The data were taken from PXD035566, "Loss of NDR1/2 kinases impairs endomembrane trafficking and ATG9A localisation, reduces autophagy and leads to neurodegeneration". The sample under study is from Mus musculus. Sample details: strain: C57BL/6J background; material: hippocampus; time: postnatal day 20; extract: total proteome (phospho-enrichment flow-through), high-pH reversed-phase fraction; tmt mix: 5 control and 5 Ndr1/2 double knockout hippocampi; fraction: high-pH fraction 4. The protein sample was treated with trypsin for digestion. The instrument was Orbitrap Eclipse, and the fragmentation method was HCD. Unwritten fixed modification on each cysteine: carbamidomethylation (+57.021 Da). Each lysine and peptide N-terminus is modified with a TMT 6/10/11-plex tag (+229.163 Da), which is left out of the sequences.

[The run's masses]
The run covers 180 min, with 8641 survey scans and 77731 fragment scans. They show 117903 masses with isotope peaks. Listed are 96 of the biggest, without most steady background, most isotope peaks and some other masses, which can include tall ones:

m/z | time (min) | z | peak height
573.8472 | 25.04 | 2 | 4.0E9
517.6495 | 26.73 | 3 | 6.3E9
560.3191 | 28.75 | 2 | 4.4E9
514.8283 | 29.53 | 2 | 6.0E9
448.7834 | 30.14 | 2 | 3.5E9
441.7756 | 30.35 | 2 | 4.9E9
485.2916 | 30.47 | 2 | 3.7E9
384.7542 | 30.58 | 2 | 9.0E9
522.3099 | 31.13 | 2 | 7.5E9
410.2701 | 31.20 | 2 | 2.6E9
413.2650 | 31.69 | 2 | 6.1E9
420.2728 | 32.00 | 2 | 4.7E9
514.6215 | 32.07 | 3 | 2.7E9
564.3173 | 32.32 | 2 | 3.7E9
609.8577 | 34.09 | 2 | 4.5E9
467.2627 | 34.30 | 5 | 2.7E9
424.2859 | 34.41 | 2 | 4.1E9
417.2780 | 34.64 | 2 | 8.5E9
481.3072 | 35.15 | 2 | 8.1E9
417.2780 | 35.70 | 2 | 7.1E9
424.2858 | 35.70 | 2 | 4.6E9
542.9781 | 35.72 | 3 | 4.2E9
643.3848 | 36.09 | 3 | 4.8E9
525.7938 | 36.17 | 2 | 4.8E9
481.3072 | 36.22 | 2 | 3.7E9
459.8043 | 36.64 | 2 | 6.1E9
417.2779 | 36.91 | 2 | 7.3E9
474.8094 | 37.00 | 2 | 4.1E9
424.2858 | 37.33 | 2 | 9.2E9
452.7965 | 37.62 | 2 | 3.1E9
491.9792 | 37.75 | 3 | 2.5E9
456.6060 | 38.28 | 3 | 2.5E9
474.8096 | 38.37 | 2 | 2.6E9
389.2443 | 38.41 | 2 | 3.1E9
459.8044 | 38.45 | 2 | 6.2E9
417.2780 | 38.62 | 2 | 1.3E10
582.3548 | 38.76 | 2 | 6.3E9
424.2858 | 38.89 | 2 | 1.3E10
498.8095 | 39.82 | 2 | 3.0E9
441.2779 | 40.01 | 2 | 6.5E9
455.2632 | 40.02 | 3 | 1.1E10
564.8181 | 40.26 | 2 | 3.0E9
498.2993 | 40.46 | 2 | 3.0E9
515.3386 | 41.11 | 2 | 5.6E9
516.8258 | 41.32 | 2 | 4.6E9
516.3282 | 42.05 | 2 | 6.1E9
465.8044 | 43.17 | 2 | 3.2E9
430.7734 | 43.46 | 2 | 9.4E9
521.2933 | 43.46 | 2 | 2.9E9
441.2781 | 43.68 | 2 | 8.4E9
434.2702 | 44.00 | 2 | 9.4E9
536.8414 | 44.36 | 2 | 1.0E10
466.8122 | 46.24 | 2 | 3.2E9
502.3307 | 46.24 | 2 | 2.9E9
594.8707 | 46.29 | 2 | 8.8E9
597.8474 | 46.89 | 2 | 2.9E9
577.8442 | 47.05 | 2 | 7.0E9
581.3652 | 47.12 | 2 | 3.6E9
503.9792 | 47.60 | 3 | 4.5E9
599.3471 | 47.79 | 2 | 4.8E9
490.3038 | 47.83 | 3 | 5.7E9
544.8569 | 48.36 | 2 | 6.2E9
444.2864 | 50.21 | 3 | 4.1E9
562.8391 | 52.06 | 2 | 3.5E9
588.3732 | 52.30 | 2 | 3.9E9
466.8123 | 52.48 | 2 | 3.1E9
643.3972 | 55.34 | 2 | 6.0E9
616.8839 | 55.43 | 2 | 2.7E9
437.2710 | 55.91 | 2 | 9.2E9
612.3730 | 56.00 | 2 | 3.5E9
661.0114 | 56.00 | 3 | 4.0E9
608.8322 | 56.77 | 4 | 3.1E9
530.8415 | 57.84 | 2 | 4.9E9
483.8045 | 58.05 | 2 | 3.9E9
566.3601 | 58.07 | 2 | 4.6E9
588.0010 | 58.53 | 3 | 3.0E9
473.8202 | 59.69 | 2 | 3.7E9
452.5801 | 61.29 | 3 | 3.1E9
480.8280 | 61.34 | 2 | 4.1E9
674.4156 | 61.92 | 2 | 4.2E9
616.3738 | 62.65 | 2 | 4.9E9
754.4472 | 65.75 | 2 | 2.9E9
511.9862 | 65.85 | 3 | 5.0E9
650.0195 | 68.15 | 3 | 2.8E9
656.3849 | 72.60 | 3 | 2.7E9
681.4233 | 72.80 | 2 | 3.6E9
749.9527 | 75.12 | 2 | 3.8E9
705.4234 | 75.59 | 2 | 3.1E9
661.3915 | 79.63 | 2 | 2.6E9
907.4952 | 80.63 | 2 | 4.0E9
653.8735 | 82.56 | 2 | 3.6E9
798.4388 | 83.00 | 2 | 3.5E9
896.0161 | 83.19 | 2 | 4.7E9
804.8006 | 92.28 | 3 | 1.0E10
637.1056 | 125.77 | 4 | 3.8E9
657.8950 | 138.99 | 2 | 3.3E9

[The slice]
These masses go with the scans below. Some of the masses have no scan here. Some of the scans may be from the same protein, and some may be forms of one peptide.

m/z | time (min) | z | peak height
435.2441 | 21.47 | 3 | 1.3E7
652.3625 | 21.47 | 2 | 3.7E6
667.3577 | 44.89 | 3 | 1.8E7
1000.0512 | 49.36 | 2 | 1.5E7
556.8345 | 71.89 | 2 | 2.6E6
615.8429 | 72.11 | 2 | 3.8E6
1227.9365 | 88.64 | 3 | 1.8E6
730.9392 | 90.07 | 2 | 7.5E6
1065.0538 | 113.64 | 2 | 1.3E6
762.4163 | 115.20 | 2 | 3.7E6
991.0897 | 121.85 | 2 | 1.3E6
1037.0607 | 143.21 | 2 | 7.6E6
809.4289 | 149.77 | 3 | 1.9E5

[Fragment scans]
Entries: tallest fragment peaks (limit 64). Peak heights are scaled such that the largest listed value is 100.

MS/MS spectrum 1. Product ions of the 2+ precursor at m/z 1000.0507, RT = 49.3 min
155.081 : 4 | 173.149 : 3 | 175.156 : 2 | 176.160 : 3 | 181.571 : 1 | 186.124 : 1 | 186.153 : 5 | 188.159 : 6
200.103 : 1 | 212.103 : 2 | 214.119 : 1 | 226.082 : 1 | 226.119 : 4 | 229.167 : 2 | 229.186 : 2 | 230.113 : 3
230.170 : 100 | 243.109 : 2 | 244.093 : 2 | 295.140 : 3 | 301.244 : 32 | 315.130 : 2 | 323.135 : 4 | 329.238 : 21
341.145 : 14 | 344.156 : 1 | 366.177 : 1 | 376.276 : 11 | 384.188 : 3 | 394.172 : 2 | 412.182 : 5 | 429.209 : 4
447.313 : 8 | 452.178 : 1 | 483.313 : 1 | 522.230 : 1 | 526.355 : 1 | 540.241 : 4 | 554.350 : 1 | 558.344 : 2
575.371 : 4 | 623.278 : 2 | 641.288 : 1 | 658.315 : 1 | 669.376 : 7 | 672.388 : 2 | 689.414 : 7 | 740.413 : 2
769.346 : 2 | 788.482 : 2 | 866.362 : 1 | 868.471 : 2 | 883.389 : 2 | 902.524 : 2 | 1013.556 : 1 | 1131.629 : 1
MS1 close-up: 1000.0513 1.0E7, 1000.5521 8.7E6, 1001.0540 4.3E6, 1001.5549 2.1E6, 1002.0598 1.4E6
Interpreted peaks: 376.276 (y1), 447.313 (y2), 575.371 (y3), 689.414 (y4), 788.482 (y5), 902.524 (y6), 1131.629 (y8), 329.238 (b1), 483.313 (b3), 554.350 (b4), 669.376 (b5), 740.413 (b6), 868.471 (b7), 558.344 (y3-NH3), 672.388 (y4-NH3), 1013.556 (y7-NH3), 301.244 (a1), 526.355 (a4), 226.119 (int(PGA)), 244.093 (int(GAD)), 315.130 (int(DAQ)), 341.145 (int(PGAD)), 344.156 (int(TQN)), 412.182 (int(PGADA)), 429.209 (int(AQTQ)), 540.241 (int(PGADAQ)), 230.170 (whole tag)
Rank 1: VPGADAQTQNVNQAK
ID confidence: 99%

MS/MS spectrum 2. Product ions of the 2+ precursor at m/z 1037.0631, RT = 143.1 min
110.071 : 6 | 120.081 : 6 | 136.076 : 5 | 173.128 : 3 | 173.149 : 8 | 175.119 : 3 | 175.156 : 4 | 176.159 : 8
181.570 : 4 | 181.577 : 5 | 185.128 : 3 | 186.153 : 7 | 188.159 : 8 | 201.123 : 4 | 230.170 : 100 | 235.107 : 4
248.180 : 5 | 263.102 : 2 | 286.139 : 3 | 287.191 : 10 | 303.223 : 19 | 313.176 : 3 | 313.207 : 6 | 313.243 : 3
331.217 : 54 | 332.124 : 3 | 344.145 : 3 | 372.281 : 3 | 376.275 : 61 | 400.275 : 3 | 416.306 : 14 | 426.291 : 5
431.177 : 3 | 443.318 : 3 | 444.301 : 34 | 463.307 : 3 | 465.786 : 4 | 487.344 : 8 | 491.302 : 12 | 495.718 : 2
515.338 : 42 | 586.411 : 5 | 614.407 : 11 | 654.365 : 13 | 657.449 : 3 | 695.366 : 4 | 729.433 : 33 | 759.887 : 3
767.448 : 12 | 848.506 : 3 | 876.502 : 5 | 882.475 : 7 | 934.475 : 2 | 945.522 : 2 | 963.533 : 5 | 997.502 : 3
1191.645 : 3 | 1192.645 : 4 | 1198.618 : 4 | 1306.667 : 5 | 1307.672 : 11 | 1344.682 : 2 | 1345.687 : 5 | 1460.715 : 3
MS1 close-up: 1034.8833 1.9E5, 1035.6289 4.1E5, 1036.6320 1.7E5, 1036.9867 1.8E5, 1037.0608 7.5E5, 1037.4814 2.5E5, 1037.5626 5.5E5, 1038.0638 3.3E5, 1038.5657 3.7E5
Interpreted peaks: 376.275 (y1), 491.302 (y2), 654.365 (y3), 767.448 (y4), 882.475 (y5), 997.502 (y6), 1344.682 (y9), 331.217 (b1), 444.301 (b2), 515.338 (b3), 614.407 (b4), 729.433 (b5), 876.502 (b6), 963.533 (b7), 1191.645 (b9), 1306.667 (b10), 426.291 (b2-H2O), 945.522 (b7-H2O), 303.223 (a1), 416.306 (a2), 487.344 (a3), 586.411 (a4), 848.506 (a6), 173.128 (int(SL-CO)), 185.128 (int(IA)), 201.123 (int(SL)), 235.107 (int(FS)), 263.102 (int(DF)), 286.139 (int(AVD)), 344.145 (int(LDD)), 431.177 (int(SLDD)), 120.081 (imm(F)), 136.076 (imm(Y)), 230.170 (whole tag)
Rank 1: TIAVDFSLDDIYDK
ID confidence: 99%

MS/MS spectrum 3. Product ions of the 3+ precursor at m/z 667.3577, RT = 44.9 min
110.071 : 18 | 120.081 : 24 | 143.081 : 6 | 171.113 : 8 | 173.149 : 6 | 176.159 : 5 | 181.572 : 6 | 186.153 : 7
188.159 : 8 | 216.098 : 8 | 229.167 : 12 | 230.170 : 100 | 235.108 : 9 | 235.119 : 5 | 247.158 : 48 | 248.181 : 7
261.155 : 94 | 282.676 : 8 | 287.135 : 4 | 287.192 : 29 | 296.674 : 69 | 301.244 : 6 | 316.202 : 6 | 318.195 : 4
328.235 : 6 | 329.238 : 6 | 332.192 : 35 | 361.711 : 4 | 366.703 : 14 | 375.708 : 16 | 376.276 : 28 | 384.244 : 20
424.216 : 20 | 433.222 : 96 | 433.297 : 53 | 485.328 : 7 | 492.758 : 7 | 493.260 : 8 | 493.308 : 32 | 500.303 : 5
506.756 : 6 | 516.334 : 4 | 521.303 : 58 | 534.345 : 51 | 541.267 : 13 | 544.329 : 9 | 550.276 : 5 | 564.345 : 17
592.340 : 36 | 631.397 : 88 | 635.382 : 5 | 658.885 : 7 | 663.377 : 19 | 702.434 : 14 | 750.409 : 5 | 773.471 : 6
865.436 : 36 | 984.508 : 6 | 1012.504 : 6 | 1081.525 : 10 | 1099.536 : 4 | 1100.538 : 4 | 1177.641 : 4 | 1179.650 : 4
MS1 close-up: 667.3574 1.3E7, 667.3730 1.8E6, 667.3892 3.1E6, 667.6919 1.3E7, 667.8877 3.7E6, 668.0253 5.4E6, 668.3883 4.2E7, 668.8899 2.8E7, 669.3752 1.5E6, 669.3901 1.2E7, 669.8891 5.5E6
Interpreted peaks: 376.276 (y1), 433.297 (y2), 534.345 (y3), 631.397 (y4), 316.202 (y4^2), 702.434 (y5), 773.471 (y6), 287.192 (b1), 384.244 (b2), 521.303 (b3), 261.155 (b3^2), 592.340 (b4), 296.674 (b4^2), 663.377 (b5), 332.192 (b5^2), 750.409 (b6), 375.708 (b6^2), 865.436 (b7), 433.222 (b7^2), 1012.504 (b8), 506.756 (b8^2), 1099.536 (b9), 550.276 (b9^2), 516.334 (y3-H2O), 366.703 (b6-H2O^2), 424.216 (b7-H2O^2), 1081.525 (b9-H2O), 541.267 (b9-H2O^2), 493.308 (a3), 564.345 (a4), 635.382 (a5), 984.508 (a8), 143.081 (int(AA)), 216.098 (int(SQ)), 235.108 (int(FS)), 235.119 (int(PH)), 287.135 (int(SQA)), 110.071 (imm(H)), 120.081 (imm(F)), 230.170 (whole tag), 1100.538 (b9 M+1)
Rank 1: GPHAASDFSQAAPTGK
ID confidence: 99%

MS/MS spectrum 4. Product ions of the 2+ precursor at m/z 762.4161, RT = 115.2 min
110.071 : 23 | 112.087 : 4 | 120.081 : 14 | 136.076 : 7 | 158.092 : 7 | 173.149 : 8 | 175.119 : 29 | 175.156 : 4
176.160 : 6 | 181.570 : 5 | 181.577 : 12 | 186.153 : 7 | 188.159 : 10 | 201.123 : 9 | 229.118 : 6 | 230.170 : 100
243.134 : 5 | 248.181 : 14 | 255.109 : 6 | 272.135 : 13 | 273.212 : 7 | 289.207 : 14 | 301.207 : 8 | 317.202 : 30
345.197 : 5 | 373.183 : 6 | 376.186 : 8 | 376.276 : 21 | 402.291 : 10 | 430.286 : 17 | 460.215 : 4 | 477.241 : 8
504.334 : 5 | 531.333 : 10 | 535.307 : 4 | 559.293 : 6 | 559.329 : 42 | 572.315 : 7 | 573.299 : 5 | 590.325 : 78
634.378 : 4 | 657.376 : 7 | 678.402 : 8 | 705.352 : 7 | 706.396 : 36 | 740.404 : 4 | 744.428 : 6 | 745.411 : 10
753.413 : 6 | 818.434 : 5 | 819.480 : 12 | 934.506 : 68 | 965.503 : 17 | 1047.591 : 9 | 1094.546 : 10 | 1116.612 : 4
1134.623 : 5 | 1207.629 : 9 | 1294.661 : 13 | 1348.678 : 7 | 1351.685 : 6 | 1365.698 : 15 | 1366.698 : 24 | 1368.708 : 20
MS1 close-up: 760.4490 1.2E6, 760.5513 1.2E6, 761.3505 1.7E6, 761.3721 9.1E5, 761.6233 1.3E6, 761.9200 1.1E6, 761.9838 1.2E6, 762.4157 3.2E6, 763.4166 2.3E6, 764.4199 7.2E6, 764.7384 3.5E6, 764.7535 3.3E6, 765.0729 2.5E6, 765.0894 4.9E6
Interpreted peaks: 175.119 (y1), 477.241 (y4), 590.325 (y5), 705.352 (y6), 818.434 (y7), 965.503 (y8), 1094.546 (y9), 1207.629 (y10), 317.202 (b1), 430.286 (b2), 559.329 (b3), 706.396 (b4), 819.480 (b5), 934.506 (b6), 1047.591 (b7), 1134.623 (b8), 158.092 (y1-NH3), 272.135 (y2-NH3), 373.183 (y3-NH3), 460.215 (y4-NH3), 572.315 (y5-H2O), 573.299 (y5-NH3), 1116.612 (b8-H2O), 289.207 (a1), 402.291 (a2), 531.333 (a3), 678.402 (a4), 753.413 (parent-H2O^2), 201.123 (int(LS)), 229.118 (int(LD)), 243.134 (int(LE)), 376.186 (int(FLD)), 112.087 (imm(R-NH3)), 120.081 (imm(F)), 230.170 (whole tag)
Rank 1: SLEFLDLSTNR
ID confidence: 99%

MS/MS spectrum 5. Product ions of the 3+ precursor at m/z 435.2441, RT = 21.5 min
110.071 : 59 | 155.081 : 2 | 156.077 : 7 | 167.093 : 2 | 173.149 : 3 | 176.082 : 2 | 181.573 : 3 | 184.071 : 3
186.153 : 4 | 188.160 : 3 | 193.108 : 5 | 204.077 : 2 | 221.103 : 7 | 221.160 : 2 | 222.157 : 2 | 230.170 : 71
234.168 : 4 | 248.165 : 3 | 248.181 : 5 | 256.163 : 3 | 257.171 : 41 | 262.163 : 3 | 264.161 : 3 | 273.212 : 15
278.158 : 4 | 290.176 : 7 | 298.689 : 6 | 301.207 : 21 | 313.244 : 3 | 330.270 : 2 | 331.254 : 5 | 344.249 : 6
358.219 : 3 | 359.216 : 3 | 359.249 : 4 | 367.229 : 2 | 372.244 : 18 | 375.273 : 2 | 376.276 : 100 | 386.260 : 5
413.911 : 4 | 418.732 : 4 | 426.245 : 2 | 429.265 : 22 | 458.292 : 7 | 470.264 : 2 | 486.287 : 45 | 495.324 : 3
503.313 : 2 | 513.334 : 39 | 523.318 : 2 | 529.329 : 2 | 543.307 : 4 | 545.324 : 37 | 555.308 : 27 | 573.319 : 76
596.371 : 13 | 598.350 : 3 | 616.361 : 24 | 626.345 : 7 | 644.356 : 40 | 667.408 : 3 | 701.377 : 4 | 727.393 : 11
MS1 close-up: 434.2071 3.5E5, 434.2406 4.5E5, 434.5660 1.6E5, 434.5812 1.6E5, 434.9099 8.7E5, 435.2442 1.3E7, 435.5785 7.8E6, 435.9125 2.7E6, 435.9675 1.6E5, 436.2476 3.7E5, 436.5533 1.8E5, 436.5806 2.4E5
Interpreted peaks: 376.276 (y1), 513.334 (y2), 257.171 (y2^2), 301.207 (b1), 372.244 (b2), 429.265 (b3), 486.287 (b4), 573.319 (b5), 644.356 (b6), 359.249 (y1-NH3), 495.324 (y2-H2O), 596.371 (y3-CH4SO), 667.408 (y4-CH4SO), 555.308 (b5-H2O), 626.345 (b6-H2O), 727.393 (b7-CH4SO), 273.212 (a1), 344.249 (a2), 458.292 (a4), 545.324 (a5), 616.361 (a6), 413.911 (parent-CH4SO^3), 110.071 (imm(H)), 230.170 (whole tag)
Rank 1: AAGGSAM(+15.99)HK
ID confidence: 99%

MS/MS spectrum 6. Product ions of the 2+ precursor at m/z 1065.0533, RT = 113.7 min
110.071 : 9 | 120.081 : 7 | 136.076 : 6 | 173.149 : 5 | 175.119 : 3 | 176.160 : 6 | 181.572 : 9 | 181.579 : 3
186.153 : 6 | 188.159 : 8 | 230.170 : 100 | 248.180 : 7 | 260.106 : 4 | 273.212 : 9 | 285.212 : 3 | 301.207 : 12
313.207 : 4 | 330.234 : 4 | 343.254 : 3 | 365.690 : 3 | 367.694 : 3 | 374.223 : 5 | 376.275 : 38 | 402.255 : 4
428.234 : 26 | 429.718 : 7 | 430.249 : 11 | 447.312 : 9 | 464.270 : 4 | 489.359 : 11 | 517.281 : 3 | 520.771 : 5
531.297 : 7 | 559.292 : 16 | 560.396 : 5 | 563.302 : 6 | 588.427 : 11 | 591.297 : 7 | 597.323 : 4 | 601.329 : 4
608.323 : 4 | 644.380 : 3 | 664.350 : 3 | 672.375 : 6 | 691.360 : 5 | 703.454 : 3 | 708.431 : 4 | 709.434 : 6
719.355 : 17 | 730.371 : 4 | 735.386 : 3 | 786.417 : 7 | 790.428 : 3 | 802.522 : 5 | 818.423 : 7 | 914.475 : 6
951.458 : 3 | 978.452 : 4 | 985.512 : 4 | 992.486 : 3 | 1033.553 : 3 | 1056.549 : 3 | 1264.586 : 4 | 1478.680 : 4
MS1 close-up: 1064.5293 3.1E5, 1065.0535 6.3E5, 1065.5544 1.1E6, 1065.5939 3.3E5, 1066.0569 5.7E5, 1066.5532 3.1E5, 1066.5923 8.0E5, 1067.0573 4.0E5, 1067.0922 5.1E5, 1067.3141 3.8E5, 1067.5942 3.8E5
Interpreted peaks: 376.275 (y1), 489.359 (y2), 588.427 (y3), 703.454 (y4), 802.522 (y5), 428.234 (b2-CH4SO), 591.297 (b3-CH4SO), 719.355 (b4-CH4SO), 818.423 (b5-CH4SO), 978.452 (b6-CH4SO), 1056.549 (parent-NH3^2), 136.076 (imm(Y)), 230.170 (whole tag)
Rank 1: M(+15.99)DYQVCVADVDVLK
ID confidence: 90%

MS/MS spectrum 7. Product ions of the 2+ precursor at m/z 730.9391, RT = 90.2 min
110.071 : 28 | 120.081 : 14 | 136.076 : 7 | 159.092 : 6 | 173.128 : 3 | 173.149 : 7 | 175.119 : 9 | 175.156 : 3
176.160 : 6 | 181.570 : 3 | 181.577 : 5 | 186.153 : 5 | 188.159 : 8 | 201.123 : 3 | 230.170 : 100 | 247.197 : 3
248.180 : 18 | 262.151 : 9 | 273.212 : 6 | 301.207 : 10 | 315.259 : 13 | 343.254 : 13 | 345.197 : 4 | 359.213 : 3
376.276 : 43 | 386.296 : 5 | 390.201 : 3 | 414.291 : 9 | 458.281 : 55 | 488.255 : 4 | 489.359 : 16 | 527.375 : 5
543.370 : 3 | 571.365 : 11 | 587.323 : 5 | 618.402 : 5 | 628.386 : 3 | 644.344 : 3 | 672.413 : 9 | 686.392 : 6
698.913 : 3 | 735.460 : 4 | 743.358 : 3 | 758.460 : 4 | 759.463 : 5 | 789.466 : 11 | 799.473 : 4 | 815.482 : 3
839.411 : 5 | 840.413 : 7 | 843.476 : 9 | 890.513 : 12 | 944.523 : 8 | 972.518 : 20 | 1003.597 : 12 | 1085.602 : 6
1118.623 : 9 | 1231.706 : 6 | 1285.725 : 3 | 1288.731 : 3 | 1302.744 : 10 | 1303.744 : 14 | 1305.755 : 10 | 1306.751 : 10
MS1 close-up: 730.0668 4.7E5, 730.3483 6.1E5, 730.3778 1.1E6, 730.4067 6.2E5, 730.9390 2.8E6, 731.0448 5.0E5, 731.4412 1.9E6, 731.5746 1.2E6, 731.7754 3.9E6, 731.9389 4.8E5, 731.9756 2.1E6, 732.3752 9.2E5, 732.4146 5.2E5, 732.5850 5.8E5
Interpreted peaks: 376.276 (y1), 489.359 (y2), 618.402 (y3), 789.466 (y5), 890.513 (y6), 1003.597 (y7), 1118.623 (y8), 343.254 (b1), 458.281 (b2), 571.365 (b3), 672.413 (b4), 843.476 (b6), 972.518 (b7), 1085.602 (b8), 315.259 (a1), 543.370 (a3), 815.482 (a6), 944.523 (a7), 230.170 (whole tag)
Rank 1: LDLTGNEIK
ID confidence: 99%

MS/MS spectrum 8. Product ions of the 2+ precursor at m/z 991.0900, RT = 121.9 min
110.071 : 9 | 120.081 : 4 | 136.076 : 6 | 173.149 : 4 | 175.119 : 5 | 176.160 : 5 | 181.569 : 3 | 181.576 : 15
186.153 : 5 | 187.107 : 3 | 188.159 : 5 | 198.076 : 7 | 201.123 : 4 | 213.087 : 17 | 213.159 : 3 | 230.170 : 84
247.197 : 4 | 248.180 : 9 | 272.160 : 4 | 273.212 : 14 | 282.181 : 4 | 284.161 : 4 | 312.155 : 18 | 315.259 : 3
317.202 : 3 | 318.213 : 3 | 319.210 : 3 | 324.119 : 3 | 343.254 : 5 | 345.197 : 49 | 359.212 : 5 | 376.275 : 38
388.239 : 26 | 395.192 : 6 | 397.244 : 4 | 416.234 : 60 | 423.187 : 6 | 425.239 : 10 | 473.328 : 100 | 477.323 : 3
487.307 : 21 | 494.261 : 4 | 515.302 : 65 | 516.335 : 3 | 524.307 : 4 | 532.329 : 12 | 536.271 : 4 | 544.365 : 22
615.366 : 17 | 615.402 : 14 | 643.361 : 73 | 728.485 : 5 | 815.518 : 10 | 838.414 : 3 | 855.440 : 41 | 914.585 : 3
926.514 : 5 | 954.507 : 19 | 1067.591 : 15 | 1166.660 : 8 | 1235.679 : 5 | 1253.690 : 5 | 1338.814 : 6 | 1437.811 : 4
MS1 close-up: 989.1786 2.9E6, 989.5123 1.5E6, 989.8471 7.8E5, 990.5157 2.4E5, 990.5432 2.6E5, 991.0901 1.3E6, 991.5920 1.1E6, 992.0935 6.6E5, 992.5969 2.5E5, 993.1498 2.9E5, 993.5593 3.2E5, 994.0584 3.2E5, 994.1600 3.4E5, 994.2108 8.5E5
Interpreted peaks: 376.275 (y1), 473.328 (y2), 544.365 (y3), 615.402 (y4), 728.485 (y5), 815.518 (y6), 914.585 (y7), 1338.814 (y11), 345.197 (b1), 416.234 (b2), 515.302 (b3), 643.361 (b4), 855.440 (b6), 954.507 (b7), 1067.591 (b8), 1166.660 (b9), 1253.690 (b10), 1437.811 (b12), 838.414 (b6-NH3), 1235.679 (b10-H2O), 317.202 (a1), 388.239 (a2), 487.307 (a3), 615.366 (a4), 926.514 (a7), 187.107 (int(VS)), 201.123 (int(SL)), 213.087 (int(PD)), 213.159 (int(VL)), 272.160 (int(SLA)), 312.155 (int(PDV)), 425.239 (int(PDVL)), 524.307 (int(PDVLV)), 230.170 (whole tag)
Rank 1: DAVQPDVLVSLAAPK
ID confidence: 99%

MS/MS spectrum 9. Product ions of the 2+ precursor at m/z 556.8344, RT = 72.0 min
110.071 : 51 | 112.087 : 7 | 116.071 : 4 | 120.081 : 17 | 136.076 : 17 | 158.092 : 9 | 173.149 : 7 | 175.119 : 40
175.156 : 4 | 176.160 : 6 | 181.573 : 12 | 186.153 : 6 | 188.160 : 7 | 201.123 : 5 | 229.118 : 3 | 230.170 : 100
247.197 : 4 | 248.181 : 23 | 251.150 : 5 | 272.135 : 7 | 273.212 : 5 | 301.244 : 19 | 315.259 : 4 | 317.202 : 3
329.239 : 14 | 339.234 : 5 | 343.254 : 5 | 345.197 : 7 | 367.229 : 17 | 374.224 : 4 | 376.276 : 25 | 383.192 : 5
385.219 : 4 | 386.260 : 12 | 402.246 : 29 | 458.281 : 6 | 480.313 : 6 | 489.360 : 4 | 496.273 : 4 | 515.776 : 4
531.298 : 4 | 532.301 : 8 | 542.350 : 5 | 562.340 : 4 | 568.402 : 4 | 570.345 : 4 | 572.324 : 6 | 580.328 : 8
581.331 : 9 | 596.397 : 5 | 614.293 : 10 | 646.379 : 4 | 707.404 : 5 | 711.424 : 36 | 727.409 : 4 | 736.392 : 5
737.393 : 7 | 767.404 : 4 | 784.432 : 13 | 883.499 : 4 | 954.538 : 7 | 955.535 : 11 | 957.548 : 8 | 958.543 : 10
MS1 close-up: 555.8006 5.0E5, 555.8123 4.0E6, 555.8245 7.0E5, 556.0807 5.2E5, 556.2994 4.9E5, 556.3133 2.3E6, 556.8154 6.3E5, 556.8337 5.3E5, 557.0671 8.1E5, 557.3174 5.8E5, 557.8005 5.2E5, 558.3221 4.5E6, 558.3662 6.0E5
Interpreted peaks: 175.119 (y1), 402.246 (y3), 727.409 (y6), 784.432 (y7), 329.239 (b1), 386.260 (b2), 596.397 (b4), 711.424 (b5), 158.092 (y1-NH3), 272.135 (y2-NH3), 385.219 (y3-NH3), 767.404 (y7-NH3), 301.244 (a1), 568.402 (a4), 383.192 (int(GPLD)), 112.087 (imm(R-NH3)), 230.170 (whole tag)
Rank 1: VGPLDLNR
ID confidence: 99%

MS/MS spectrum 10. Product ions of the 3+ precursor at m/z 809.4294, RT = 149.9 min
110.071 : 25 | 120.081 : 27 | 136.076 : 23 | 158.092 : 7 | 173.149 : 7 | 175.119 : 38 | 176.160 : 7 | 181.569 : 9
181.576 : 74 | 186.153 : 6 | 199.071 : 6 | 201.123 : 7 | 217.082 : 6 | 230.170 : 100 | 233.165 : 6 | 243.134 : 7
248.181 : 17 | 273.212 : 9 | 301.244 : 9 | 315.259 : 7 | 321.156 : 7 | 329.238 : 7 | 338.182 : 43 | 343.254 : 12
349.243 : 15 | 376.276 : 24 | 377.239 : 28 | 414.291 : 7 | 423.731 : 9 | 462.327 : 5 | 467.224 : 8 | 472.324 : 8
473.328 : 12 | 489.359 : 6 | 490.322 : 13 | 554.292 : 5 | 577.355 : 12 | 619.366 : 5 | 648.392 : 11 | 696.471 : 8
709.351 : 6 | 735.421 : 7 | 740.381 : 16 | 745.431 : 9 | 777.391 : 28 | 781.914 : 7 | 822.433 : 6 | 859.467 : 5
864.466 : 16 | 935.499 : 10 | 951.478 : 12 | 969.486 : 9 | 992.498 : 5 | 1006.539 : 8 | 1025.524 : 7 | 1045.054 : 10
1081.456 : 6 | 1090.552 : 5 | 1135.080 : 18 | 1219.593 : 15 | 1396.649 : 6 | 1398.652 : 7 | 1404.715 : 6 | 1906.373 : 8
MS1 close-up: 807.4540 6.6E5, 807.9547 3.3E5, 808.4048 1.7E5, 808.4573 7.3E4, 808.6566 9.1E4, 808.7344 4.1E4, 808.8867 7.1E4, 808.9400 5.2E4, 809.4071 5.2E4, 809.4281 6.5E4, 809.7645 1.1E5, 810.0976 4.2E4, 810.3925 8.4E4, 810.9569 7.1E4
Interpreted peaks: 175.119 (y1), 338.182 (y2), 467.224 (y3), 709.351 (y5), 822.433 (y6), 951.478 (y7), 554.292 (y8^2), 781.914 (y13^2), 1025.524 (y18^2), 377.239 (b1), 490.322 (b2), 577.355 (b3), 648.392 (b4), 735.421 (b5), 864.466 (b6), 935.499 (b7), 1006.539 (b8), 859.467 (b14^2), 1045.054 (b17^2), 158.092 (y1-NH3), 321.156 (y2-NH3), 1090.552 (y8-NH3), 1219.593 (y9-NH3), 349.243 (a1), 462.327 (a2), 199.071 (int(SE-H2O)), 201.123 (int(LS)), 217.082 (int(SE)), 243.134 (int(LE)), 120.081 (imm(F)), 136.076 (imm(Y)), 230.170 (whole tag)
Rank 1: FLSASEAAALERELLEEYR
ID confidence: 99%

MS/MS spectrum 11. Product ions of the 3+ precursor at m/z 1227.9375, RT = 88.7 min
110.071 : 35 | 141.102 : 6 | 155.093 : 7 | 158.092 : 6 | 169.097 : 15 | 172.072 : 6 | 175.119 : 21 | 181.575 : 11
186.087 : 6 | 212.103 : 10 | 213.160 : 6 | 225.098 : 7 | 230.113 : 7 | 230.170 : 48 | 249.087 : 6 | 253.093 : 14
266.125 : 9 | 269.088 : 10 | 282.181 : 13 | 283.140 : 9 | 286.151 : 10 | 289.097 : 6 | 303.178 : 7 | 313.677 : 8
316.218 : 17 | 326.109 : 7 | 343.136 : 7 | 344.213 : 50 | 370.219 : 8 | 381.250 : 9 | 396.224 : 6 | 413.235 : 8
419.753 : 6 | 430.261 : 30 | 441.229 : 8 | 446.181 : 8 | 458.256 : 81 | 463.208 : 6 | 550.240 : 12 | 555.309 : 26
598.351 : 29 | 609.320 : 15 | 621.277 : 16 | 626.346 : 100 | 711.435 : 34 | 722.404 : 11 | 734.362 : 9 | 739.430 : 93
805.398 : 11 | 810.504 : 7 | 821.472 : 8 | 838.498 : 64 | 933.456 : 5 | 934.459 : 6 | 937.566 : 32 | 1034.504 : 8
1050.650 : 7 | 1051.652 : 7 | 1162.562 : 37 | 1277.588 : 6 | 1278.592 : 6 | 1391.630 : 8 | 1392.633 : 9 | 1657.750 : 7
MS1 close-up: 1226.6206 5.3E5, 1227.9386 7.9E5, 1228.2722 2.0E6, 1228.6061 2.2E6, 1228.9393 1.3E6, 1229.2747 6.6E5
Interpreted peaks: 175.119 (y1), 303.178 (y2), 463.208 (y3), 550.240 (y4), 621.277 (y5), 734.362 (y6), 805.398 (y7), 933.456 (y8), 1034.504 (y9), 1162.562 (y11), 1277.588 (y12), 1391.630 (y13), 344.213 (b1), 458.256 (b2), 555.309 (b3), 626.346 (b4), 739.430 (b5), 838.498 (b6), 937.566 (b7), 1050.650 (b8), 158.092 (y1-NH3), 286.151 (y2-NH3), 446.181 (y3-NH3), 441.229 (b2-NH3), 609.320 (b4-NH3), 722.404 (b5-NH3), 821.472 (b6-NH3), 316.218 (a1), 430.261 (a2), 598.351 (a4), 711.435 (a5), 810.504 (a6), 141.102 (int(PA-CO)), 169.097 (int(PA)), 172.072 (int(GN)), 186.087 (int(GQ)), 212.103 (int(NP)), 213.160 (int(IV)), 225.098 (int(DH-CO)), 230.113 (int(TQ)), 253.093 (int(DH)), 266.125 (int(HQ)), 282.181 (int(PAI)), 283.140 (int(NPA)), 289.097 (int(CQ)), 343.136 (int(GNNG)), 381.250 (int(PAIV)), 396.224 (int(NPAI)), 110.071 (imm(H)), 230.170 (whole tag), 934.459 (y8 M+1), 1051.652 (b8 M+1), 1278.592 (y12 M+1), 1392.633 (y13 M+1)
Rank 1: NNPAIVVIGNNGQINYDHQNDGATQALASCQR
ID confidence: 99%

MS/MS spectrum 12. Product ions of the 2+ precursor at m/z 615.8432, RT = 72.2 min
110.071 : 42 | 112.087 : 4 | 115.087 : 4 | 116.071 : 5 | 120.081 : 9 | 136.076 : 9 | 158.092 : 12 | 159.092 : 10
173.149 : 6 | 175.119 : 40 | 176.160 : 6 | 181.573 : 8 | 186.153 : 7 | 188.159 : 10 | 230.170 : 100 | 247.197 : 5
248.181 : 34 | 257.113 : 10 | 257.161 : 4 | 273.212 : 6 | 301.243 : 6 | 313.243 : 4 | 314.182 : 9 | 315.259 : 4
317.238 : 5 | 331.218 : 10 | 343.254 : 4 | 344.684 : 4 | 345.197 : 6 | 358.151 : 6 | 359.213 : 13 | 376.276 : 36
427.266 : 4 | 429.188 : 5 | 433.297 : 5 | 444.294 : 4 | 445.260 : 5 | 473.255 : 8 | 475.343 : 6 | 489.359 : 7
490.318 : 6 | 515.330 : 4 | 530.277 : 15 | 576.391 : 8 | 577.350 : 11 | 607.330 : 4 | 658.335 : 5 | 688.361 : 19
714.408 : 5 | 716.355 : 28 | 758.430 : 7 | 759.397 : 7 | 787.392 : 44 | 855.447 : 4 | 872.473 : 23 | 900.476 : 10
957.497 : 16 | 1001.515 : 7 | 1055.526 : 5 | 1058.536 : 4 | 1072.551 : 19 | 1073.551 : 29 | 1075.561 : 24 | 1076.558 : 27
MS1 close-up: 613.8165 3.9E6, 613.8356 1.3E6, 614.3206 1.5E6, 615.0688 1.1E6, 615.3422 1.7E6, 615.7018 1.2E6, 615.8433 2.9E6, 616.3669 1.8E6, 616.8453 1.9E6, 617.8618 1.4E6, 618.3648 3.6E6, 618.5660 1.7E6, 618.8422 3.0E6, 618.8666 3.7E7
Interpreted peaks: 175.119 (y1), 444.294 (y4), 515.330 (y5), 758.430 (y7), 872.473 (y8), 359.213 (b1), 473.255 (b2), 530.277 (b3), 716.355 (b4), 787.392 (b5), 900.476 (b6), 957.497 (b7), 158.092 (y1-NH3), 257.161 (y2-NH3), 314.182 (y3-NH3), 427.266 (y4-NH3), 855.447 (y8-NH3), 331.218 (a1), 445.260 (a2), 688.361 (a4), 759.397 (a5), 607.330 (parent-NH3^2), 358.151 (int(NGW)), 429.188 (int(NGWA)), 112.087 (imm(R-NH3)), 159.092 (imm(W)), 230.170 (whole tag)
Rank 1: ENGWAIGVR
ID confidence: 99%

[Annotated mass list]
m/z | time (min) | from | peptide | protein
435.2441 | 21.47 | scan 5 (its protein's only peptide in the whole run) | AAGGSAM(+15.99)HK | Dlg3 (rests on one peptide)
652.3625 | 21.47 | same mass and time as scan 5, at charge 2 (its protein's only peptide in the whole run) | AAGGSAM(+15.99)HK | Dlg3 (rests on one peptide)
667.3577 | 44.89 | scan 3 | GPHAASDFSQAAPTGK | Maged1
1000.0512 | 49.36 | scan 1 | VPGADAQTQNVNQAK | Maged1
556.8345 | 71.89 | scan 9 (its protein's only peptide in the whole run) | VGPLDLNR | Man2b2 (rests on one peptide)
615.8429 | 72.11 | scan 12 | ENGWAIGVR | Thnsl1
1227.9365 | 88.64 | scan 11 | NNPAIVVIGNNGQINYDHQNDGATQALASCQR | Lman1
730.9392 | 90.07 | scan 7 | LDLTGNEIK | Lrrtm2
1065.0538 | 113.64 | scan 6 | M(+15.99)DYQVCVADVDVLK | Thnsl1
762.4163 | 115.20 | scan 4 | SLEFLDLSTNR | Lrrtm2
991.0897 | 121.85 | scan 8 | DAVQPDVLVSLAAPK | Yjefn3
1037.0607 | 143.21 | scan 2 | TIAVDFSLDDIYDK | Hsd17b12
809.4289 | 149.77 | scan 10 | FLSASEAAALERELLEEYR | Yjefn3

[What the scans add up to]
- Scans 1 and 3: 2 peptides of Melanoma-associated antigen D1 (Maged1, Q9QYH6). These scans cover residues 123-138 and 189-203 of its 775 residues.
- Scans 4 and 7: 2 peptides of Leucine-rich repeat transmembrane neuronal protein 2 (Lrrtm2, Q8BGA3). These scans cover residues 182-192 and 258-266 of its 515 residues.
- Scans 6 and 12: 2 peptides of Threonine synthase-like 1 (Thnsl1, Q8BH55). These scans cover residues 426-434 and 718-731 of its 747 residues.
- Scans 8 and 10: 2 peptides of YjeF N-terminal domain-containing protein 3 (Yjefn3, F6W8I0). These scans cover residues 20-38 and 195-209 of its 251 residues.